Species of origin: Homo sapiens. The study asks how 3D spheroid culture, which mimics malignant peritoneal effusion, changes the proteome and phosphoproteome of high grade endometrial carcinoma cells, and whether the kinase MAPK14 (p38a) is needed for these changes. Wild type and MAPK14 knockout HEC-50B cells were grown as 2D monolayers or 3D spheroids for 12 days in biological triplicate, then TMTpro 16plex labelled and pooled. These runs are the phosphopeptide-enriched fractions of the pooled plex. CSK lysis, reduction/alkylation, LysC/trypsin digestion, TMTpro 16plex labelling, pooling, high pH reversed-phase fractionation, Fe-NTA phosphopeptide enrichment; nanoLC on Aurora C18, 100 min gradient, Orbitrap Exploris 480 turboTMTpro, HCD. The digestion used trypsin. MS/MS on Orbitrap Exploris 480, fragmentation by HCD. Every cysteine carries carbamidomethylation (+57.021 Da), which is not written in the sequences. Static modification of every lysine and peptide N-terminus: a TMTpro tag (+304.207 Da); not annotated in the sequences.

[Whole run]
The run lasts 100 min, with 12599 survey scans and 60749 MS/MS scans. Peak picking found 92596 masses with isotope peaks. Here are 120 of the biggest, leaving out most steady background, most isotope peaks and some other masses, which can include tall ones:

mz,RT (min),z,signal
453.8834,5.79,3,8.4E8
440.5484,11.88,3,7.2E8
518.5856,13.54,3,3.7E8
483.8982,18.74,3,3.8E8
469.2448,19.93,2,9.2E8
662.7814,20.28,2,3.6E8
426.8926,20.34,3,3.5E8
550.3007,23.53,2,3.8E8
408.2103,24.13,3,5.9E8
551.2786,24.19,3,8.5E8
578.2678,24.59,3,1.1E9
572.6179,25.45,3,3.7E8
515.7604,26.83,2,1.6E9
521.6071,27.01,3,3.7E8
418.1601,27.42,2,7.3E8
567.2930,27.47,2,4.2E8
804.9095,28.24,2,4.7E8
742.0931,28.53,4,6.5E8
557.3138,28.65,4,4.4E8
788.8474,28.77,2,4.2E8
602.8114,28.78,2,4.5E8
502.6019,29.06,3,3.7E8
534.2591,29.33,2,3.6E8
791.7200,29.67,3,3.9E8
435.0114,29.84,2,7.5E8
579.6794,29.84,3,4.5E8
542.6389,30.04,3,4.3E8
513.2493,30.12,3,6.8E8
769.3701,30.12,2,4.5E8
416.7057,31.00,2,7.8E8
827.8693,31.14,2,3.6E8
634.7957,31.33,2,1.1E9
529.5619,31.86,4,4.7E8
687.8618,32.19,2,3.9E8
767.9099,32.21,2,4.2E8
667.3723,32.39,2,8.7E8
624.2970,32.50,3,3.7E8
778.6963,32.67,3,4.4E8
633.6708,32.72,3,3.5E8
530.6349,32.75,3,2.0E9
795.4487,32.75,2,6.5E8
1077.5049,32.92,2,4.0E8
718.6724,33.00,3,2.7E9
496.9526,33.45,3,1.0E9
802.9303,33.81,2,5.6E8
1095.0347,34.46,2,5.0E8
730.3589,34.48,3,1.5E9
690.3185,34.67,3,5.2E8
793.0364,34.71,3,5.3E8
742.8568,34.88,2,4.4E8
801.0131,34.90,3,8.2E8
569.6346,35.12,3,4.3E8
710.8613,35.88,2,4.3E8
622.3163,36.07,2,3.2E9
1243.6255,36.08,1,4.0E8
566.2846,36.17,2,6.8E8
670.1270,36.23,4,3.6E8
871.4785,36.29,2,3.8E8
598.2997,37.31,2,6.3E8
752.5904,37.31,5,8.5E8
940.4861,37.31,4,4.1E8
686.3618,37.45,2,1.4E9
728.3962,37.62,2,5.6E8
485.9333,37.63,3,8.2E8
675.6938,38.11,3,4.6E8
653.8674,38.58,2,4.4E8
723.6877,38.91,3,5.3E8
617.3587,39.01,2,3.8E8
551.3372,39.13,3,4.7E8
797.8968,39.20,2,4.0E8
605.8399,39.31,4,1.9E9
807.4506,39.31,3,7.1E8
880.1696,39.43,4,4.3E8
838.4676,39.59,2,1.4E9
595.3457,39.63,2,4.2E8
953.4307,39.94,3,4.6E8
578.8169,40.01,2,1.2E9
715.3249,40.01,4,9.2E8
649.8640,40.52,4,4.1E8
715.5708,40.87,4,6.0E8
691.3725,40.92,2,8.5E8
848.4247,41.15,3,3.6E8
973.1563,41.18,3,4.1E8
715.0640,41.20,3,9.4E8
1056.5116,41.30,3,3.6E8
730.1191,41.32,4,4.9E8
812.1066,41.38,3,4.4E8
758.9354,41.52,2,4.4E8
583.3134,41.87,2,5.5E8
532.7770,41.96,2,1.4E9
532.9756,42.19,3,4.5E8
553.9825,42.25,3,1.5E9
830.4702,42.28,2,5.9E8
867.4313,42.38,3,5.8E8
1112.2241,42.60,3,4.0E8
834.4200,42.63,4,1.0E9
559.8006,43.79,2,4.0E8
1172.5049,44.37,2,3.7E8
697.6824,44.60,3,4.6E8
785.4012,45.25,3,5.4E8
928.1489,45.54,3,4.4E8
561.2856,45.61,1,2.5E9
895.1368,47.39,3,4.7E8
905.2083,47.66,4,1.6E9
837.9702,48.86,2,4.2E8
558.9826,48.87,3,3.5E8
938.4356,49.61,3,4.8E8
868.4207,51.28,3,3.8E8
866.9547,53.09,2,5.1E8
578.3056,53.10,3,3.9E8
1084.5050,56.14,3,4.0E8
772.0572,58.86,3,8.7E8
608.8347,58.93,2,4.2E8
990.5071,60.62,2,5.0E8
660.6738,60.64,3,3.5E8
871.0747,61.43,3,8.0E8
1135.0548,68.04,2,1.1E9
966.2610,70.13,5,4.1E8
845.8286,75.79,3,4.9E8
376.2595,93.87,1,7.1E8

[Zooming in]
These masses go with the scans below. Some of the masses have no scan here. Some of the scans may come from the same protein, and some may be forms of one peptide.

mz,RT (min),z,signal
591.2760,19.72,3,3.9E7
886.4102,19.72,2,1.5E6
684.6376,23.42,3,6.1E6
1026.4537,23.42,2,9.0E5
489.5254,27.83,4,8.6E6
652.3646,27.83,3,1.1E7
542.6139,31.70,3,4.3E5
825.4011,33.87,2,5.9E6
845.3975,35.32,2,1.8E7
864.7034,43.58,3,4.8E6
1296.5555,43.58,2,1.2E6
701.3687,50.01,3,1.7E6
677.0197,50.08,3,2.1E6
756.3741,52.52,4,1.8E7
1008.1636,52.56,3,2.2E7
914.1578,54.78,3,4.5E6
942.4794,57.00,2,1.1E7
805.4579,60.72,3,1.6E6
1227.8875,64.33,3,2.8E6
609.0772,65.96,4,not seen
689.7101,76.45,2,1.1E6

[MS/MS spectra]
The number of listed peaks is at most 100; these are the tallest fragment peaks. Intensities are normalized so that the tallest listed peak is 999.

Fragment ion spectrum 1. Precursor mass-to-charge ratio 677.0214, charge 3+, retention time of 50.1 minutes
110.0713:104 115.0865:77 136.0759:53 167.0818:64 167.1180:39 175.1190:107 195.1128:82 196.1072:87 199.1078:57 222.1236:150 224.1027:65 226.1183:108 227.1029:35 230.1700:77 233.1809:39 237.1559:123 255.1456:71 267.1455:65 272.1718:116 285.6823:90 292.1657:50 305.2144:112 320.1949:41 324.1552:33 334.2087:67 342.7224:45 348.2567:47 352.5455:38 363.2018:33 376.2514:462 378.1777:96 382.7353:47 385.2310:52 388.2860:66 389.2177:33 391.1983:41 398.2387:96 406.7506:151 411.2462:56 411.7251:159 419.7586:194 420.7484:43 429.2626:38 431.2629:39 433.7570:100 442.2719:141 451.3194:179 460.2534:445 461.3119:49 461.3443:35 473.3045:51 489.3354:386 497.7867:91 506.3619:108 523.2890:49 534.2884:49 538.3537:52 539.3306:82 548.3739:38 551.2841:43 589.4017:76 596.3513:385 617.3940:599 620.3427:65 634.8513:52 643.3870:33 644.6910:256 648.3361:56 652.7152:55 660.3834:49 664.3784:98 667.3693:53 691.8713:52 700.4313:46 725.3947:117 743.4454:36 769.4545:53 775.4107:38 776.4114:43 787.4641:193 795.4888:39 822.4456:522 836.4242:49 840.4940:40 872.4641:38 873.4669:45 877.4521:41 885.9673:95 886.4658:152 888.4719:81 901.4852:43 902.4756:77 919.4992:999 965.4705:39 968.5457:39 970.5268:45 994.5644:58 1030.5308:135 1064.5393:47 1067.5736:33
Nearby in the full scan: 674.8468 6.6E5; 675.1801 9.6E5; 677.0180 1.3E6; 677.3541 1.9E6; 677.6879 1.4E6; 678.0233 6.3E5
Best hit: ALQTS[Phospho]PQPPEGPGLPR (prob. 80%); alternatively ALQT[Phospho]SPQPPEGPGLPR (prob. 20%)
The site of the modification is ambiguous.
Source protein: Inositol hexakisphosphate and diphosphoinositol-pentakisphosphate kinase 1 (PPIP5K1, Q6PFW1)
Peak labels (top candidate): {"167.12": "int PP-CO", "175.12": "y1", "195.11": "int PP", "199.11": "int PE-CO", "226.12": "int PQ", "227.10": "int PE", "255.15": "y2-NH3", "272.17": "y2", "305.21": "intact tag", "324.16": "int PPE", "348.26": "a1", "363.20": "y7^2", "376.25": "b1", "411.73": "y8^2", "460.25": "y9^2", "461.34": "a2", "489.34": "b2", "539.33": "y5", "551.28": "int PEGPGL", "589.40": "a3", "596.35": "y6", "617.39": "b3", "700.43": "b4-H2O", "725.39": "y7", "787.46": "b5-H3PO4", "822.45": "y8", "901.49": "y9-H2O", "902.48": "y9-NH3", "919.50": "y9", "965.47": "b6-NH3", "1030.53": "y10-NH3"}

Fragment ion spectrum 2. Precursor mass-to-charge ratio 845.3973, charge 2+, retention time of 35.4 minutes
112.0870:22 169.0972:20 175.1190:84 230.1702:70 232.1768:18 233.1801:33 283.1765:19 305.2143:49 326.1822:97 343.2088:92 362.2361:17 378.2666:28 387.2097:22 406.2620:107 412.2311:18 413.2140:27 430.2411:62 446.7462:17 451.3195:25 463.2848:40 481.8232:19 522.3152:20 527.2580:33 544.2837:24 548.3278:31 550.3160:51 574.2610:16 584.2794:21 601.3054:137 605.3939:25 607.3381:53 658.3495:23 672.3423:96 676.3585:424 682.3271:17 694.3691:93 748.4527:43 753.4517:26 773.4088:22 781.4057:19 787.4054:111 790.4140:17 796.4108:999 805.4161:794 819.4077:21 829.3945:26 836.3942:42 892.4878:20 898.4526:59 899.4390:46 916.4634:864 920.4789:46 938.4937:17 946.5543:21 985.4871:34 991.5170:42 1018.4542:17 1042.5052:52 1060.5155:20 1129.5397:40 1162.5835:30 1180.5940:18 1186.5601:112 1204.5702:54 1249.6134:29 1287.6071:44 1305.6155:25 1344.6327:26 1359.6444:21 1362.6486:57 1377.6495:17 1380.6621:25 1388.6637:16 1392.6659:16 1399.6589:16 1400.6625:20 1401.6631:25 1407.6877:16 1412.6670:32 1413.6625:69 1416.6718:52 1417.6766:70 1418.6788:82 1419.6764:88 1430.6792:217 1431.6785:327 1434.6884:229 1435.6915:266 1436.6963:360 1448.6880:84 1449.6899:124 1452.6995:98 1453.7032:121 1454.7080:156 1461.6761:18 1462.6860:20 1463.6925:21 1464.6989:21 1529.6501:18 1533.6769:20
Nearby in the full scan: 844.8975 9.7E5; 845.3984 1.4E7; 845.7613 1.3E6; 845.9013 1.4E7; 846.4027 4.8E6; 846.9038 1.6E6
Best hit: TGSGS[Phospho]PFAGNSPAR (prob. 99%)
Source protein: Zinc finger CCCH domain-containing protein 4 (ZC3H4, Q9UPT8)
Peak labels: {"112.09": "imm. R-NH3", "169.10": "int PA", "175.12": "y1", "305.21": "intact tag", "326.18": "y3-NH3", "343.21": "y3", "378.27": "a1", "406.26": "b1", "412.23": "y4-H2O", "413.21": "y4-NH3", "430.24": "y4", "463.28": "b2", "522.32": "a3", "527.26": "y5-NH3", "544.28": "y5", "550.32": "b3", "574.26": "int PFAGNS", "584.28": "y6-NH3", "601.31": "y6", "607.34": "b4", "672.34": "y7", "676.36": "b5-H3PO4", "773.41": "b6-H3PO4", "796.41": "parent-H3PO4^2", "819.41": "y8", "836.39": "parent-H2O^2", "898.45": "y9-H2O", "899.44": "y9-NH3", "916.46": "y9", "920.48": "b7-H3PO4", "985.49": "y10-H3PO4", "991.52": "b8-H3PO4", "1018.45": "b7", "1042.51": "y11-H3PO4", "1129.54": "y12-H3PO4", "1162.58": "b10-H3PO4", "1186.56": "y13-H3PO4", "1249.61": "b11-H3PO4"}

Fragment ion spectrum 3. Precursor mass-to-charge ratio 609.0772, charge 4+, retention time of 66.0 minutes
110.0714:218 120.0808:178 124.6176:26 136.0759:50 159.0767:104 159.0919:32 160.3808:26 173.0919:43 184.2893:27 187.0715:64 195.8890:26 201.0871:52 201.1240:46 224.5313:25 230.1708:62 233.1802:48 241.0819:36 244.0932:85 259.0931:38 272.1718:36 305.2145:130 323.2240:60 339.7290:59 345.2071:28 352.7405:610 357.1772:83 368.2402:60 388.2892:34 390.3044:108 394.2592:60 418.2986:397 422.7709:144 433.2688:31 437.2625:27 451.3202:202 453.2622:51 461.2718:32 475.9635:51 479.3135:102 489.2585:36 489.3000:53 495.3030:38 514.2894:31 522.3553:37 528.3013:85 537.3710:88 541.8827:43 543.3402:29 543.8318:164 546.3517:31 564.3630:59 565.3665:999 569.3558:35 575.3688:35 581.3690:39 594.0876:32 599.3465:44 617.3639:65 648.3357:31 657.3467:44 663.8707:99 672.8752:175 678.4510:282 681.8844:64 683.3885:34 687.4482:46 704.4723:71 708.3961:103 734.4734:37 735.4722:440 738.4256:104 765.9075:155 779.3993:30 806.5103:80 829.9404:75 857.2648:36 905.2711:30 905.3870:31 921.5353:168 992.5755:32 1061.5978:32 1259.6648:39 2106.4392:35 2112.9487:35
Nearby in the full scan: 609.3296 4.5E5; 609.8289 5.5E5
Best hit: no reliable match

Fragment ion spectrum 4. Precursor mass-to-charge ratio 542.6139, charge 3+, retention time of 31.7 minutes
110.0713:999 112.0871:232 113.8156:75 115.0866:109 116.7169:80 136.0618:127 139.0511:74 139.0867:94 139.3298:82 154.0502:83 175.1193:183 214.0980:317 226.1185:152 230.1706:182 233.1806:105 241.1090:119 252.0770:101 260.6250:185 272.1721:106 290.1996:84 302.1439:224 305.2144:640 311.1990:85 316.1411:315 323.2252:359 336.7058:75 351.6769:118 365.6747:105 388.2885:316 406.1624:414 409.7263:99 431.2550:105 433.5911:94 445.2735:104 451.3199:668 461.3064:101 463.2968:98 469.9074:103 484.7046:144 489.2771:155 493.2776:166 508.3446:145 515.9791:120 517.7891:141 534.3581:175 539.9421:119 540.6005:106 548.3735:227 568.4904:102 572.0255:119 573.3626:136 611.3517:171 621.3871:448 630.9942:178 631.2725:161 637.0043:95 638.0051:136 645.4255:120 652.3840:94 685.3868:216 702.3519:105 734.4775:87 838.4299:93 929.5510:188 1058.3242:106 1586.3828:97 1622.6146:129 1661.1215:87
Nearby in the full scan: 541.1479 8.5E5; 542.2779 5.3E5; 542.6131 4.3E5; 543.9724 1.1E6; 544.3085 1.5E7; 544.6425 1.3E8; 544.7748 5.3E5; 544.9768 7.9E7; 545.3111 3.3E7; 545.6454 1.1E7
Best hit: none found

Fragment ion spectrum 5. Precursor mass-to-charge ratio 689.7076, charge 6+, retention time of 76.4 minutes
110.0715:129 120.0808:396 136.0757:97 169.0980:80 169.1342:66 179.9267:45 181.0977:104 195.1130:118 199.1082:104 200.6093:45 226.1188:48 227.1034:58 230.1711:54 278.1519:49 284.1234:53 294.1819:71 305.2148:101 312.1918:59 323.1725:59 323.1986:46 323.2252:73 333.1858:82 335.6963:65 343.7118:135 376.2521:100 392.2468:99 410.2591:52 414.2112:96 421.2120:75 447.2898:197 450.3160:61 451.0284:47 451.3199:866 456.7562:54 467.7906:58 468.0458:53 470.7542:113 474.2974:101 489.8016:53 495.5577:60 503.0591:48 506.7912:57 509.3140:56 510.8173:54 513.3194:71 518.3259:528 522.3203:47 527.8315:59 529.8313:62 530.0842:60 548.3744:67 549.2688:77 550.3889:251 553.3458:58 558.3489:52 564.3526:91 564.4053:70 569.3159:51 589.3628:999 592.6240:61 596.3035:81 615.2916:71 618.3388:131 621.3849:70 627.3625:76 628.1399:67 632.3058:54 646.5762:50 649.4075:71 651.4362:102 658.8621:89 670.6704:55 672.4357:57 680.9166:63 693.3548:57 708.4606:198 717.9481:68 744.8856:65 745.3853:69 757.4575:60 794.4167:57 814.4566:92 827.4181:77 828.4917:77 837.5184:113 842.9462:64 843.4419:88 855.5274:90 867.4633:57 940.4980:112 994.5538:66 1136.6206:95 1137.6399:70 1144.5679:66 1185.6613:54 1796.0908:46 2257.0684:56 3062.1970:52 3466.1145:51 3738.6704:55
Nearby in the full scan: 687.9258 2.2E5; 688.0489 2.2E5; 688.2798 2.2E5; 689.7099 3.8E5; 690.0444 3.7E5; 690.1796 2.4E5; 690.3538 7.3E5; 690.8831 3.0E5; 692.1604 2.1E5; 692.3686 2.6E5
Best hit: AAAAPAAT[Phospho]TATPPPEGAPPQPGVHNLPVPTLFGTVK at M+1 (prob. 35%); alternatively AAAAPAATT[Phospho]ATPPPEGAPPQPGVHNLPVPTLFGTVK at M+1 (prob. 25%); alternatively AAAAPAAT[Phospho]TATPPPEGAPPQPGVHN[Deamidated]LPVPTLFGTVK (prob. 15%); alternatively AAAAPAATTAT[Phospho]PPPEGAPPQPGVHNLPVPTLFGTVK at M+1 (prob. 5%)
Source protein: Zinc finger CCCH domain-containing protein 4 (ZC3H4, Q9UPT8), if the peptide is right
Peak labels (top candidate): {"110.07": "imm. H", "120.08": "imm. F", "169.10": "int AP", "181.10": "int TP-H2O", "195.11": "int PP", "199.11": "int TP", "226.12": "int PQ", "227.10": "int PE", "284.12": "int PEG", "294.18": "int PVP", "305.21": "intact tag", "312.19": "int PTL", "323.17": "int PPQ", "376.25": "b1", "421.21": "int PPPE", "447.29": "b2", "451.32": "y1", "518.33": "b3", "549.27": "int PPPEGA", "550.39": "y2", "589.36": "b4", "618.34": "int PGVHNL", "651.44": "y3", "708.46": "y4", "757.46": "b6", "828.49": "b7", "837.52": "y5-H2O", "855.53": "y5"}

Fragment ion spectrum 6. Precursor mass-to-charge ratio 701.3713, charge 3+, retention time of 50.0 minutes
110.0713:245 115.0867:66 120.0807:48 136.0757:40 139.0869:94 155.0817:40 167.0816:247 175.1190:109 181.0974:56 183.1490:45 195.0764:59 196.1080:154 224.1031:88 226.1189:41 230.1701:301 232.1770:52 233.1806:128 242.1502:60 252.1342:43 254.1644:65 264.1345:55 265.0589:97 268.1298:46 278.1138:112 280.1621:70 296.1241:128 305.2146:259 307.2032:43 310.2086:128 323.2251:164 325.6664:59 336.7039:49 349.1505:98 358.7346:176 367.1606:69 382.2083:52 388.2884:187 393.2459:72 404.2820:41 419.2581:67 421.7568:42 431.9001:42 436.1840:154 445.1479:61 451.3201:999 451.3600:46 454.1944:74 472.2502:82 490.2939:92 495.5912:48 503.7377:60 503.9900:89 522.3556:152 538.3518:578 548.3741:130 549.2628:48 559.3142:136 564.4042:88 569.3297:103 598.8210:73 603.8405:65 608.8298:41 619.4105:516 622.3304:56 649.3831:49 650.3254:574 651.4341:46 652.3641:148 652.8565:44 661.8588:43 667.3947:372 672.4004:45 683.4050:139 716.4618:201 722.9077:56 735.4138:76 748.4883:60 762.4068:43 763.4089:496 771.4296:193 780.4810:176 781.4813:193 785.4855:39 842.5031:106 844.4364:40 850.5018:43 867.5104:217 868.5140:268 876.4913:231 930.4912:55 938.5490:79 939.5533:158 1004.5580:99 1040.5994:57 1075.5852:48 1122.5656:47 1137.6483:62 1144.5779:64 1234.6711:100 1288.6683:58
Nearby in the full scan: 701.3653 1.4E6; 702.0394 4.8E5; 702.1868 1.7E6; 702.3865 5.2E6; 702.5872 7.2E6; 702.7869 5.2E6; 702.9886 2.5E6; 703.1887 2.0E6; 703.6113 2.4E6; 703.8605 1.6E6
Best hit: NACILQASGS[Phospho]PPAK (prob. 95%)
Source protein: B-cell lymphoma 6 protein (BCL6, P41182)
Peak labels: {"305.21": "intact tag", "310.21": "y3^2", "358.73": "y4^2", "393.25": "y5-H3PO4^2", "419.26": "b1", "421.76": "y6-H3PO4^2", "451.32": "y1", "490.29": "b2", "522.36": "y2", "619.41": "y3", "622.33": "a3", "650.33": "b3", "716.46": "y4", "735.41": "a4", "763.41": "b4", "785.49": "y5-H3PO4", "842.50": "y6-H3PO4", "876.49": "b5", "1004.56": "b6", "1075.59": "b7", "1288.67": "b10-H3PO4"}

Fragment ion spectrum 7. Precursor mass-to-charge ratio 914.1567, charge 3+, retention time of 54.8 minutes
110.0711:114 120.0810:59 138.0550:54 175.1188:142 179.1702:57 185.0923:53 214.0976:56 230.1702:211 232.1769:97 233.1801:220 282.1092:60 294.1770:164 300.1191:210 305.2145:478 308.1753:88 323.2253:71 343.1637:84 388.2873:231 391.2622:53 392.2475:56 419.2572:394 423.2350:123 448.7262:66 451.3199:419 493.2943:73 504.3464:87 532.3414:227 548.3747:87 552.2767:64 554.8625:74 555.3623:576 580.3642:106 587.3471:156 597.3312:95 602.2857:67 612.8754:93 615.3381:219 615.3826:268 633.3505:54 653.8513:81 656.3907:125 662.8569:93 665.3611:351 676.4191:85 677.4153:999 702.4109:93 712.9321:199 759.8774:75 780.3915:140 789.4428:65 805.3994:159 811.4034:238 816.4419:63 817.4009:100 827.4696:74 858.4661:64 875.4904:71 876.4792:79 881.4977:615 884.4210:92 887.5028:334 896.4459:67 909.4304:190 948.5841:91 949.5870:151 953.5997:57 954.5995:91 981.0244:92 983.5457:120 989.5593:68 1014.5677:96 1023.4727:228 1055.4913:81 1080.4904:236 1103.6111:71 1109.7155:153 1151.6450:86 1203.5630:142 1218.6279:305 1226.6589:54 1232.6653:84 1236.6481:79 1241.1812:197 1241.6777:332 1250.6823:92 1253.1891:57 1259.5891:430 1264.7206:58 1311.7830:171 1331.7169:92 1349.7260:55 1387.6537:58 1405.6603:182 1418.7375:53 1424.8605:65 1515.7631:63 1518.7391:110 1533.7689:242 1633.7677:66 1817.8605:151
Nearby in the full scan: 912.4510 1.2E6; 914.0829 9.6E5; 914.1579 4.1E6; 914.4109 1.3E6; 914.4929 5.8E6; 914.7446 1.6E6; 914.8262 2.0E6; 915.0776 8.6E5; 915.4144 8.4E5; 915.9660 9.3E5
Best hit: NLT[Phospho]SSSLNDISDKPEK (prob. 55%); alternatively NLTS[Phospho]SSLNDISDKPEK (prob. 20%); alternatively NLTSS[Phospho]SLNDISDKPEK (prob. 15%); alternatively NLTSSS[Phospho]LNDISDKPEK (prob. 5%)
The site of the modification is ambiguous.
Source protein: Electrogenic sodium bicarbonate cotransporter 1 (SLC4A4, Q9Y6R1)
Peak labels (top candidate): {"305.21": "intact tag", "343.16": "int LND", "391.26": "a1", "419.26": "b1", "451.32": "y1", "504.35": "a2", "532.34": "b2", "555.36": "y4^2", "580.36": "y2", "612.88": "y5^2", "615.38": "b3-H3PO4", "656.39": "y6^2", "677.42": "y3", "702.41": "b4-H3PO4", "712.93": "y7^2", "789.44": "b5-H3PO4", "827.47": "y9^2", "875.49": "y10-NH3^2", "876.48": "b6-H3PO4", "881.50": "parent-H3PO4^3", "983.55": "b13-H3PO4^2", "989.56": "b7-H3PO4", "1014.57": "y13^2", "1103.61": "b8-H3PO4", "1109.72": "y4", "1218.63": "b9-H3PO4", "1311.78": "y6", "1331.72": "b10-H3PO4", "1418.74": "b11-H3PO4", "1424.86": "y7", "1533.77": "b12-H3PO4"}

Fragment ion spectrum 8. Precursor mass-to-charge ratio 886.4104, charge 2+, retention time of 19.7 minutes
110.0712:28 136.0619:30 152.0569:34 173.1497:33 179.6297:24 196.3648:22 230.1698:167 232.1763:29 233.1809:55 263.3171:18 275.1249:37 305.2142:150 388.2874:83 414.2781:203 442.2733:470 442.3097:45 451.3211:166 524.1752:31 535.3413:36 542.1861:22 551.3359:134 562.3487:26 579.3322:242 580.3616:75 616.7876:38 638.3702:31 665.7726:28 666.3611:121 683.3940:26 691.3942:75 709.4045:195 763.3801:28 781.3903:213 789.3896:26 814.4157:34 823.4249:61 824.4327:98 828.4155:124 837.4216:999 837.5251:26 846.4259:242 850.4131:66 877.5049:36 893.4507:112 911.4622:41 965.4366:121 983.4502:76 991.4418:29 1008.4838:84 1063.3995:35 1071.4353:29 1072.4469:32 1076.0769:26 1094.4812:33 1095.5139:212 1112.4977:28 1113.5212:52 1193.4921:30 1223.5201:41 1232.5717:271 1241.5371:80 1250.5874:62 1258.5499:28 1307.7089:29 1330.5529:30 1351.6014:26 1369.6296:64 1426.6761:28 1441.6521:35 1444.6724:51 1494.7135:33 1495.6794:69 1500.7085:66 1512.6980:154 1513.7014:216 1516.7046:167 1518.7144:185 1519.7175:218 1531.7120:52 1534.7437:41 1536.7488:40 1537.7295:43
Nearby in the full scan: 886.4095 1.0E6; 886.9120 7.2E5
Best hit: HHSDS[Phospho]DEEK (prob. 99%)
Source protein: Zinc finger CCCH domain-containing protein 4 (ZC3H4, Q9UPT8)
Peak labels: {"110.07": "imm. H", "305.21": "intact tag", "414.28": "a1", "442.27": "b1", "451.32": "y1", "551.34": "a2", "562.35": "y2-H2O", "579.33": "b2", "580.36": "y2", "616.79": "y8-H3PO4^2", "638.37": "a3", "665.77": "y8^2", "666.36": "b3", "691.39": "y3-H2O", "709.40": "y3", "763.38": "b4-H2O", "781.39": "b4", "824.43": "y4", "837.42": "parent-H3PO4^2", "850.41": "b5-H3PO4", "893.45": "y5-H3PO4", "965.44": "b6-H3PO4", "991.44": "y5", "1008.48": "y6-H3PO4", "1094.48": "b7-H3PO4", "1095.51": "y7-H3PO4", "1193.49": "y7", "1223.52": "b8-H3PO4", "1232.57": "y8-H3PO4", "1330.55": "y8"}

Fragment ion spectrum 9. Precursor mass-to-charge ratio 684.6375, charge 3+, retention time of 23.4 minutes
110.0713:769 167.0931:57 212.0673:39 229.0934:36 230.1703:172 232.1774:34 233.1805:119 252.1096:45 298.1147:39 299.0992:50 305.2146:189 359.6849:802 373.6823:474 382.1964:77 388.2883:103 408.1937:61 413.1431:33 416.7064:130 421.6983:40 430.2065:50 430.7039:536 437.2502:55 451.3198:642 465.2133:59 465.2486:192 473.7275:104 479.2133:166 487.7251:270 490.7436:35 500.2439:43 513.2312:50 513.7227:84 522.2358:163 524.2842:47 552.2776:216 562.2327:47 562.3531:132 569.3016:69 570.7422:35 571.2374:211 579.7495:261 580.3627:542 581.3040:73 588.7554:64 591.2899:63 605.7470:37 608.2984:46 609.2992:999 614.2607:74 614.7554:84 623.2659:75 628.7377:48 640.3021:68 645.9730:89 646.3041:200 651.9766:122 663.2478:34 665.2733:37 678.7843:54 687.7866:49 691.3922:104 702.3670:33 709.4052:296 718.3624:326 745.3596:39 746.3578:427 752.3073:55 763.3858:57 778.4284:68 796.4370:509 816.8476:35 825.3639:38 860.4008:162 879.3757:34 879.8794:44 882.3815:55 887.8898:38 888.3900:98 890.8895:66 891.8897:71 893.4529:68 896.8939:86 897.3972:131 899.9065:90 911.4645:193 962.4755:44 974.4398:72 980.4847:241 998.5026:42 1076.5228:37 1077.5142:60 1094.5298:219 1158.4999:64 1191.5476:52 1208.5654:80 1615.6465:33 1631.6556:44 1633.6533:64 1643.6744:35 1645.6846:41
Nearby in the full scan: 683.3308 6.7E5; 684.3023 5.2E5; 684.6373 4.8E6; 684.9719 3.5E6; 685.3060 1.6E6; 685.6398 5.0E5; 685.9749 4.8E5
Best hit: CSGHNNS[Phospho]DSEEK (prob. 99%)
Source protein: Corepressor interacting with RBPJ 1 (CIR1, Q86X95)
Peak labels: {"110.07": "imm. H", "229.09": "int NN", "252.11": "int HN", "305.21": "intact tag", "373.68": "b4^2", "421.70": "b5-H2O^2", "430.70": "b5^2", "437.25": "a1", "451.32": "y1", "465.25": "b1", "479.21": "b6-NH3^2", "487.73": "b6^2", "490.74": "y6-H3PO4^2", "522.24": "b7-H3PO4^2", "524.28": "a2", "552.28": "b2", "562.35": "y2-H2O", "579.75": "b8-H3PO4^2", "580.36": "y2", "581.30": "a3", "591.29": "b3-H2O", "609.30": "b3", "623.27": "b9-H3PO4^2", "628.74": "b8^2", "651.98": "parent-H3PO4^3", "663.25": "b9-H2O^2", "687.79": "b10-H3PO4^2", "691.39": "y3-H2O", "709.41": "y3", "718.36": "a4", "746.36": "b4", "752.31": "b11-H3PO4^2", "778.43": "y4-H2O", "796.44": "y4", "860.40": "b5", "893.45": "y5-H2O", "911.46": "y5", "974.44": "b6", "980.48": "y6-H3PO4", "1094.53": "y7-H3PO4", "1158.50": "b8-H3PO4", "1208.57": "y8-H3PO4"}

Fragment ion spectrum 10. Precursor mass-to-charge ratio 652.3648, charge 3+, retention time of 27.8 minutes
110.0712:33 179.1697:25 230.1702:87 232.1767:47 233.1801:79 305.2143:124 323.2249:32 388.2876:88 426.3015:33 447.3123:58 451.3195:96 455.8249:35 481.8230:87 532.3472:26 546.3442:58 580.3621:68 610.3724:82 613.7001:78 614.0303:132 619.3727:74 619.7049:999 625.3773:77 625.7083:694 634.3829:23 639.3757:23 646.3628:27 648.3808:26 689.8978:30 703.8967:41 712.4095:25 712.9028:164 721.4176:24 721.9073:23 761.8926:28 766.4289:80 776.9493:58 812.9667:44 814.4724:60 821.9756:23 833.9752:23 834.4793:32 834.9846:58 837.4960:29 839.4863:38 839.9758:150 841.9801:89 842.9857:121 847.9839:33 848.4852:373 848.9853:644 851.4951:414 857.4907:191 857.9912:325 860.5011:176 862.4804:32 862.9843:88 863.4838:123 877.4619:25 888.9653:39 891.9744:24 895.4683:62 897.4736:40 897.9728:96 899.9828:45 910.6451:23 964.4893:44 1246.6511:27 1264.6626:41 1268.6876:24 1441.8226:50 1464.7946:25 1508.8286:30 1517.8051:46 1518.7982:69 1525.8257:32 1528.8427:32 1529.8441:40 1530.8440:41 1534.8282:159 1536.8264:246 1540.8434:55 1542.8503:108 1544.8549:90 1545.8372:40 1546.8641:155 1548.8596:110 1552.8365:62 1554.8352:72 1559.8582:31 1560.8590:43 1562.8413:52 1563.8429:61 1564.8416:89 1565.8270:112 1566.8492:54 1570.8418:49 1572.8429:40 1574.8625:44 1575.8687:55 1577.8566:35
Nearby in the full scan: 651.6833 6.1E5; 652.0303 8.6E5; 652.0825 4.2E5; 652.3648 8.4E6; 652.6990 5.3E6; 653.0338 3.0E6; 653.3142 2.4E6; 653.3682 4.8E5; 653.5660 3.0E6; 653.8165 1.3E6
Best hit: KRS[Phospho]EGEEK (prob. 99%)
Source protein: AKT-interacting protein (AKTIP, Q9H8T0)
Peak labels: {"305.21": "intact tag", "447.31": "b2^2", "451.32": "y1", "481.82": "b3-H3PO4^2", "546.34": "b4-H3PO4^2", "580.36": "y2", "619.70": "parent-H3PO4^3", "639.38": "b6-H3PO4^2", "646.36": "parent-H2O^3", "703.90": "b7-H3PO4^2", "766.43": "y4", "877.46": "y5-H2O", "895.47": "y5", "964.49": "y6-H3PO4"}

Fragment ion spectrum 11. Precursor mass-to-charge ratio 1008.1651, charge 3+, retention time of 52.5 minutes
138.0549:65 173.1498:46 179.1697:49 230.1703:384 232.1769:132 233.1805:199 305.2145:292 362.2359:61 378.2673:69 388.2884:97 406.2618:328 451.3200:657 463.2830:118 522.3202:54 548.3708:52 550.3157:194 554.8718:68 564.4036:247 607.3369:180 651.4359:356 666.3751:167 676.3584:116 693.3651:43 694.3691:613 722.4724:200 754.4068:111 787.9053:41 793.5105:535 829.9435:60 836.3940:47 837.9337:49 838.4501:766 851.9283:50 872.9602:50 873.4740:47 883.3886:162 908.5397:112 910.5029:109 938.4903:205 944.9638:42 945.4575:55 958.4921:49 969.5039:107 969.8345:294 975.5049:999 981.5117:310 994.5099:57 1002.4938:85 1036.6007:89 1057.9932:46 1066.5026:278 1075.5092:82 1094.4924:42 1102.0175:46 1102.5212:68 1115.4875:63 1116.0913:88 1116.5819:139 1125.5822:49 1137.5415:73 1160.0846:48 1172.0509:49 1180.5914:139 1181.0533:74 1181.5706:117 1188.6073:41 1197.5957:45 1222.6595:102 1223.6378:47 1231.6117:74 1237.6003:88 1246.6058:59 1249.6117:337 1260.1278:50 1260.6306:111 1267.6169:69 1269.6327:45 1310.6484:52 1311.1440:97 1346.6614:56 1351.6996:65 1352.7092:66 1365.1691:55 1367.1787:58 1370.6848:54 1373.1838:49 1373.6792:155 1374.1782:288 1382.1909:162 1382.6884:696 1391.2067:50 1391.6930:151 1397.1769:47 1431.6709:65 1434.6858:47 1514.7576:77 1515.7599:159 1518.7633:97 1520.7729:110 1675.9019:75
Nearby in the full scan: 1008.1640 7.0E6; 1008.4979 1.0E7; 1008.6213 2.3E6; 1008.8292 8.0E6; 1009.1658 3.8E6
Against scan 2, the neutral mass is about 1332.69 Da heavier. Recurring here: scan 2's b1, b2, b3 and b4. Shifted by that mass: scan 2's y3 to 1675.90 (y13 here).
Best hit: TGSGSPFAGNS[Phospho]PAREGEQDAASLK (prob. 99%)
Source protein: Zinc finger CCCH domain-containing protein 4 (ZC3H4, Q9UPT8)
Peak labels: {"305.21": "intact tag", "378.27": "a1", "406.26": "b1", "451.32": "y1", "463.28": "b2", "522.32": "a3", "550.32": "b3", "564.40": "y2", "607.34": "b4", "651.44": "y3", "666.38": "a5", "676.36": "y10^2", "694.37": "b5", "722.47": "y4", "754.41": "y11^2", "793.51": "y5", "829.94": "y13-NH3^2", "836.39": "b14^2", "838.45": "y13^2", "851.93": "b15-H3PO4^2", "872.96": "y14-H3PO4^2", "908.54": "y6", "938.49": "b7", "944.96": "b17-H3PO4^2", "945.46": "b17-H3PO4^2+i", "958.49": "y16-H3PO4^2", "975.50": "parent-H3PO4^3", "1002.49": "parent-NH3^3", "1036.60": "y7", "1066.50": "b19-H3PO4^2", "1102.02": "b20-H3PO4^2", "1102.52": "b20-H3PO4^2+i", "1115.49": "b19^2", "1137.54": "b21-H3PO4^2", "1180.59": "b10", "1181.05": "b22-H3PO4^2", "1222.66": "y9", "1231.61": "y22-H3PO4^2", "1237.60": "b23-H3PO4^2", "1249.61": "b11-H3PO4", "1260.13": "y23-H3PO4^2", "1260.63": "y23-H3PO4^2+i", "1346.66": "b12-H3PO4", "1351.70": "y10", "1352.71": "y10+i", "1675.90": "y13"}

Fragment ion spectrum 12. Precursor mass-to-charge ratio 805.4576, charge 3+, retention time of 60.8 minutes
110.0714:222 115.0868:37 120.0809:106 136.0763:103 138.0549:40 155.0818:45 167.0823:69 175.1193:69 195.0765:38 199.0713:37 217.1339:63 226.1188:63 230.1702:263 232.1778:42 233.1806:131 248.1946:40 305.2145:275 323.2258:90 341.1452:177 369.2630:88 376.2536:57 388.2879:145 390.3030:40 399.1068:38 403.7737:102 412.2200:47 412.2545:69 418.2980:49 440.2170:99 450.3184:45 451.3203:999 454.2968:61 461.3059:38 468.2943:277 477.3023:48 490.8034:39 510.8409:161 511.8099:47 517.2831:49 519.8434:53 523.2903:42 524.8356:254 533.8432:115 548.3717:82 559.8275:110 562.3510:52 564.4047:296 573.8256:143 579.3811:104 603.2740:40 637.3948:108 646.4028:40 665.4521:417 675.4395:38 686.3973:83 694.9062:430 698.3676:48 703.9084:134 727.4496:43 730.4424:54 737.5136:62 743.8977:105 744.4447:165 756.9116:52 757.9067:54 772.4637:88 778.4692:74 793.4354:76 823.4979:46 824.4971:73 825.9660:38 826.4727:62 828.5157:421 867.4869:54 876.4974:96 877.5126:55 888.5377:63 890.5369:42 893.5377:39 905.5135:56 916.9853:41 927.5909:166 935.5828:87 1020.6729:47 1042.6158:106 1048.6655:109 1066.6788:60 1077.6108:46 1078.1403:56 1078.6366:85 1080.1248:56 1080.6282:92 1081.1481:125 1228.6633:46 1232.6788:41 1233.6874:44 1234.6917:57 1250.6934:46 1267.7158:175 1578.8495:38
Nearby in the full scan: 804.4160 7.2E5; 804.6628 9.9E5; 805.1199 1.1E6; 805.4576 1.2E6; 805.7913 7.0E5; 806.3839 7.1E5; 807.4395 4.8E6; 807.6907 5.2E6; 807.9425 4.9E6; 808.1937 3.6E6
Best hit: KS[Phospho]ELPQDVYTIK at M+1 (prob. 99%)
Source protein: Serine/threonine-protein phosphatase 2A 56 kDa regulatory subunit delta isoform (PPP2R5D, Q14738)
Peak labels: {"136.08": "imm. Y", "226.12": "int PQ", "305.21": "intact tag", "341.15": "int PQD", "369.26": "b1^2", "403.77": "b2-H3PO4^2", "440.22": "int PQDV", "451.32": "y1", "468.29": "b3-H3PO4^2", "517.28": "b3^2", "524.84": "b4-H3PO4^2", "564.40": "y2", "573.83": "b4^2", "603.27": "int PQDVY", "637.39": "b6-H3PO4^2", "665.45": "y3", "694.91": "b7-H3PO4^2", "737.51": "b1", "743.90": "b7^2", "744.44": "b8-H3PO4^2", "772.46": "parent-H3PO4^3", "793.44": "b8^2", "825.97": "b9-H3PO4^2", "826.47": "b9-H3PO4^2+i", "828.52": "y4", "876.50": "b10-H3PO4^2", "927.59": "y5", "935.58": "b3-H3PO4", "1042.62": "y6", "1048.67": "b4-H3PO4", "1250.69": "y8-NH3", "1267.72": "y8"}

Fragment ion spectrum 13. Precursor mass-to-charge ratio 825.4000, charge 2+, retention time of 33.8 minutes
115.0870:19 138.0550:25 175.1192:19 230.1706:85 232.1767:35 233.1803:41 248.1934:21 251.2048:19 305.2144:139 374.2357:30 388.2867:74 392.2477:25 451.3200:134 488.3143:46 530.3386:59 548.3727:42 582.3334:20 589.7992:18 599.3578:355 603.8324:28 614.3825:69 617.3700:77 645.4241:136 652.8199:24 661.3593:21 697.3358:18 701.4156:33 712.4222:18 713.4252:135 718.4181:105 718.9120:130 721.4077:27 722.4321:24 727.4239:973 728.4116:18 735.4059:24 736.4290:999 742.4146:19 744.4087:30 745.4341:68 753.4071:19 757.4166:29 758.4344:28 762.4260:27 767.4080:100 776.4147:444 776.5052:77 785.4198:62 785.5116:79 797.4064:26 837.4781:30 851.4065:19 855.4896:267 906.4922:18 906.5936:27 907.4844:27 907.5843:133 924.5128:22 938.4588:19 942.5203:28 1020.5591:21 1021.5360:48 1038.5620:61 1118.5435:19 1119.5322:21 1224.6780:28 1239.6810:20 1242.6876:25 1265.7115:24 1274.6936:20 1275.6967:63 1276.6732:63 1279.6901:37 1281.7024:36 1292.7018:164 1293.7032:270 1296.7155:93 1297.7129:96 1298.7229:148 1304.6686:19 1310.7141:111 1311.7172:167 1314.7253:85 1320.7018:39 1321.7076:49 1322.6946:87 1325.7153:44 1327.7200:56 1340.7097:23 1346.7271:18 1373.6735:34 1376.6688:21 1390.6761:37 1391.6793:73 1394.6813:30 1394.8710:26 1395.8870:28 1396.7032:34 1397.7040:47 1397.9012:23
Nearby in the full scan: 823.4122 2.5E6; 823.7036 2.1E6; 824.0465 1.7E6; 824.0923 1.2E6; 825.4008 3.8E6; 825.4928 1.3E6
Best hit: S[Phospho]RS[Phospho]PGSYK (prob. 90%)
Source protein: Corepressor interacting with RBPJ 1 (CIR1, Q86X95)
Peak labels: {"305.21": "intact tag", "451.32": "y1", "530.34": "b2-H3PO4", "589.80": "y7^2", "614.38": "y2", "697.34": "b3-H3PO4", "701.42": "y3", "758.43": "y4", "776.41": "parent-H3PO4^2", "837.48": "y5-H2O", "851.41": "b5-H3PO4", "855.49": "y5", "924.51": "y6-H3PO4"}

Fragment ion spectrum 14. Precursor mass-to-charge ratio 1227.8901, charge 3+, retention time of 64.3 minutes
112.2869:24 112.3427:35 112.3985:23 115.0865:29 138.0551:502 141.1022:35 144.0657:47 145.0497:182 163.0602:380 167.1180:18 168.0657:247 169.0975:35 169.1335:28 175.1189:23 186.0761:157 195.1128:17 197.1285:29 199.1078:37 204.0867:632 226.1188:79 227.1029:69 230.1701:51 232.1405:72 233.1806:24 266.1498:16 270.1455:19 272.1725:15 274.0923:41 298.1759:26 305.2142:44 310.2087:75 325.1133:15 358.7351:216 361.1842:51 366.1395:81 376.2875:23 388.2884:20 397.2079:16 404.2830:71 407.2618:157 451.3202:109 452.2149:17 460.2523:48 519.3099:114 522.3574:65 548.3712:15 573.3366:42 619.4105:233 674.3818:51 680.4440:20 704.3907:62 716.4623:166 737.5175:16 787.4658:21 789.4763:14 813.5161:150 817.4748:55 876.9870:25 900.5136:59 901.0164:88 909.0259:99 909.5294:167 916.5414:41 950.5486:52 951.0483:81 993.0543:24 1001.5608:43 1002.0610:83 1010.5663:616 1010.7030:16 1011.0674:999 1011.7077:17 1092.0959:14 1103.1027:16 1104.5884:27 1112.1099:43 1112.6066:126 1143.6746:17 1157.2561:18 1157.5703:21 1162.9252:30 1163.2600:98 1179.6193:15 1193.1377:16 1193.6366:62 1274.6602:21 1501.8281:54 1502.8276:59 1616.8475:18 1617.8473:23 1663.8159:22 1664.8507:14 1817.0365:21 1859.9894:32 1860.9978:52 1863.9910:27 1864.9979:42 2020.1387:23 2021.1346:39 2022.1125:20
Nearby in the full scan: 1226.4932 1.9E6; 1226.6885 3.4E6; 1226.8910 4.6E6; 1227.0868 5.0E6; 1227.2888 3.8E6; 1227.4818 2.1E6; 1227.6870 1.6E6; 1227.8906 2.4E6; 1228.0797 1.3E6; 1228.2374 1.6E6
Best hit: VDGQLVN[Glycan:HexNAc2Hex9]LTLVEGR (prob. 90%)
Source protein: Contactin-associated protein 1 (CNTNAP1, P78357)
Peak labels: {"138.06": "HexNAc fragment oxonium", "144.07": "HexNAc fragment oxonium", "168.07": "HexNAc-2H2O oxonium", "175.12": "y1", "186.08": "HexNAc-H2O oxonium", "204.09": "HexNAc oxonium", "232.14": "y2", "305.21": "intact tag", "361.18": "y3", "366.14": "HexHexNAc oxonium", "376.29": "a1", "404.28": "b1", "460.25": "y4", "519.31": "b2", "573.34": "y5", "674.38": "y6", "704.39": "b4", "787.47": "y7", "789.48": "a5", "817.47": "b5", "909.03": "Y0^2", "909.53": "Y0^2+i", "916.54": "b6", "1010.57": "Y1^2", "1011.07": "Y1^2+i", "1112.11": "Y2^2", "1143.67": "b8", "1193.14": "Y3^2", "1817.04": "Y0", "2020.14": "Y1", "2021.13": "Y1+i"}

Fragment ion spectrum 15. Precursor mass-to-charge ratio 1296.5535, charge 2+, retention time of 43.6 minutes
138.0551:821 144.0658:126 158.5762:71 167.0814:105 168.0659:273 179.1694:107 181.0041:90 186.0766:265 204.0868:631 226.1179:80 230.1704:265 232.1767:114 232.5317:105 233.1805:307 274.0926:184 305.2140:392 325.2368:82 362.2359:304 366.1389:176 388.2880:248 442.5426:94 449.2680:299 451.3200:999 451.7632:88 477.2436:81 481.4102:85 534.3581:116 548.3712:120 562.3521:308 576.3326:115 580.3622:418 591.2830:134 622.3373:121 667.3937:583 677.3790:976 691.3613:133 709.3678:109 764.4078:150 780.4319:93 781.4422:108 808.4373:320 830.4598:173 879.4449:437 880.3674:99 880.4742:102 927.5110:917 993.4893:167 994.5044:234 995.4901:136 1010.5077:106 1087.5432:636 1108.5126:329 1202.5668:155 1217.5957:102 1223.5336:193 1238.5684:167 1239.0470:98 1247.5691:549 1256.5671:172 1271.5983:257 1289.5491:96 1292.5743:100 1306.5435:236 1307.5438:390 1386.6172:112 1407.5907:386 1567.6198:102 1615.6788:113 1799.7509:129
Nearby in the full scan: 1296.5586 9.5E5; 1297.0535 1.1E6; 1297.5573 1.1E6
Best hit: GSLDSDNDDS[Phospho]DCPYSEK (prob. 99%)
Source protein: Electrogenic sodium bicarbonate cotransporter 1 (SLC4A4, Q9Y6R1)
Peak labels: {"305.21": "intact tag", "362.24": "b1", "449.27": "b2", "451.32": "y1", "534.36": "a3", "562.35": "b3", "580.36": "y2", "667.39": "y3", "677.38": "b4", "764.41": "b5", "830.46": "y4", "879.44": "b6", "927.51": "y5", "993.49": "b7", "1087.54": "y6", "1108.51": "b8", "1202.57": "y7", "1223.53": "b9", "1247.57": "parent-H3PO4^2", "1271.60": "y8-H3PO4", "1386.62": "y9-H3PO4", "1407.59": "b11-H3PO4", "1567.62": "b12-H3PO4", "1615.68": "y11-H3PO4"}

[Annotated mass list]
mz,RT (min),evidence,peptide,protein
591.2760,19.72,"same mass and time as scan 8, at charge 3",HHSDS[Phospho]DEEK,ZC3H4
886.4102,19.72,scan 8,HHSDS[Phospho]DEEK,ZC3H4
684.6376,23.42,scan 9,CSGHNNS[Phospho]DSEEK,CIR1
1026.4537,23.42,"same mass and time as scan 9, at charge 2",CSGHNNS[Phospho]DSEEK,CIR1
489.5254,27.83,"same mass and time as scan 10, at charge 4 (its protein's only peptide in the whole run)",KRS[Phospho]EGEEK,AKTIP (rests on one peptide)
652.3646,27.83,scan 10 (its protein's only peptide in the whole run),KRS[Phospho]EGEEK,AKTIP (rests on one peptide)
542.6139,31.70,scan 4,unknown,-
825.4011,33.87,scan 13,S[Phospho]RS[Phospho]PGSYK,CIR1
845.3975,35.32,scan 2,TGSGS[Phospho]PFAGNSPAR,ZC3H4
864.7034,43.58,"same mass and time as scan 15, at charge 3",GSLDSDNDDS[Phospho]DCPYSEK,SLC4A4
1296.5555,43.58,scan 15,GSLDSDNDDS[Phospho]DCPYSEK,SLC4A4
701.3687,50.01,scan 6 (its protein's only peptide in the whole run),NACILQASGS[Phospho]PPAK,BCL6 (rests on one peptide)
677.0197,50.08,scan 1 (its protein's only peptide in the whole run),ALQTS[Phospho]PQPPEGPGLPR (site uncertain),PPIP5K1 (rests on one peptide)
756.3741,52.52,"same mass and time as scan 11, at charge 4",TGSGSPFAGNS[Phospho]PAREGEQDAASLK,ZC3H4
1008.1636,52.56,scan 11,TGSGSPFAGNS[Phospho]PAREGEQDAASLK,ZC3H4
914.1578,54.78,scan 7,NLT[Phospho]SSSLNDISDKPEK (site uncertain),SLC4A4
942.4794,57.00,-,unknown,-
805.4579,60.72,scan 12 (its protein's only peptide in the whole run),KS[Phospho]ELPQDVYTIK at M+1,PPP2R5D (rests on one peptide)
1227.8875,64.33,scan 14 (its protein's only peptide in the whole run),VDGQLVN[Glycan:HexNAc2Hex9]LTLVEGR,CNTNAP1 (rests on one peptide)
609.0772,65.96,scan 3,unknown,-
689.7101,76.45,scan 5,AAAAPAAT[Phospho]TATPPPEGAPPQPGVHNLPVPTLFGTVK at M+1 (only a guess),"ZC3H4, if the peptide is right"

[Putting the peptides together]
- Scans 2, 8 and 11: 3 peptides of Zinc finger CCCH domain-containing protein 4 (ZC3H4, Q9UPT8). These scans cover residues 90-98 and 1265-1288 of its 1303 residues. Scan 5 may belong here too.
- Scans 7 and 15: 2 peptides of Electrogenic sodium bicarbonate cotransporter 1 (SLC4A4, Q9Y6R1). These scans cover residues 252-267 and 1025-1041 of its 1079 residues.
- Scans 9 and 13: 2 peptides of Corepressor interacting with RBPJ 1 (CIR1, Q86X95). These scans cover residues 299-310 and 392-399 of its 450 residues.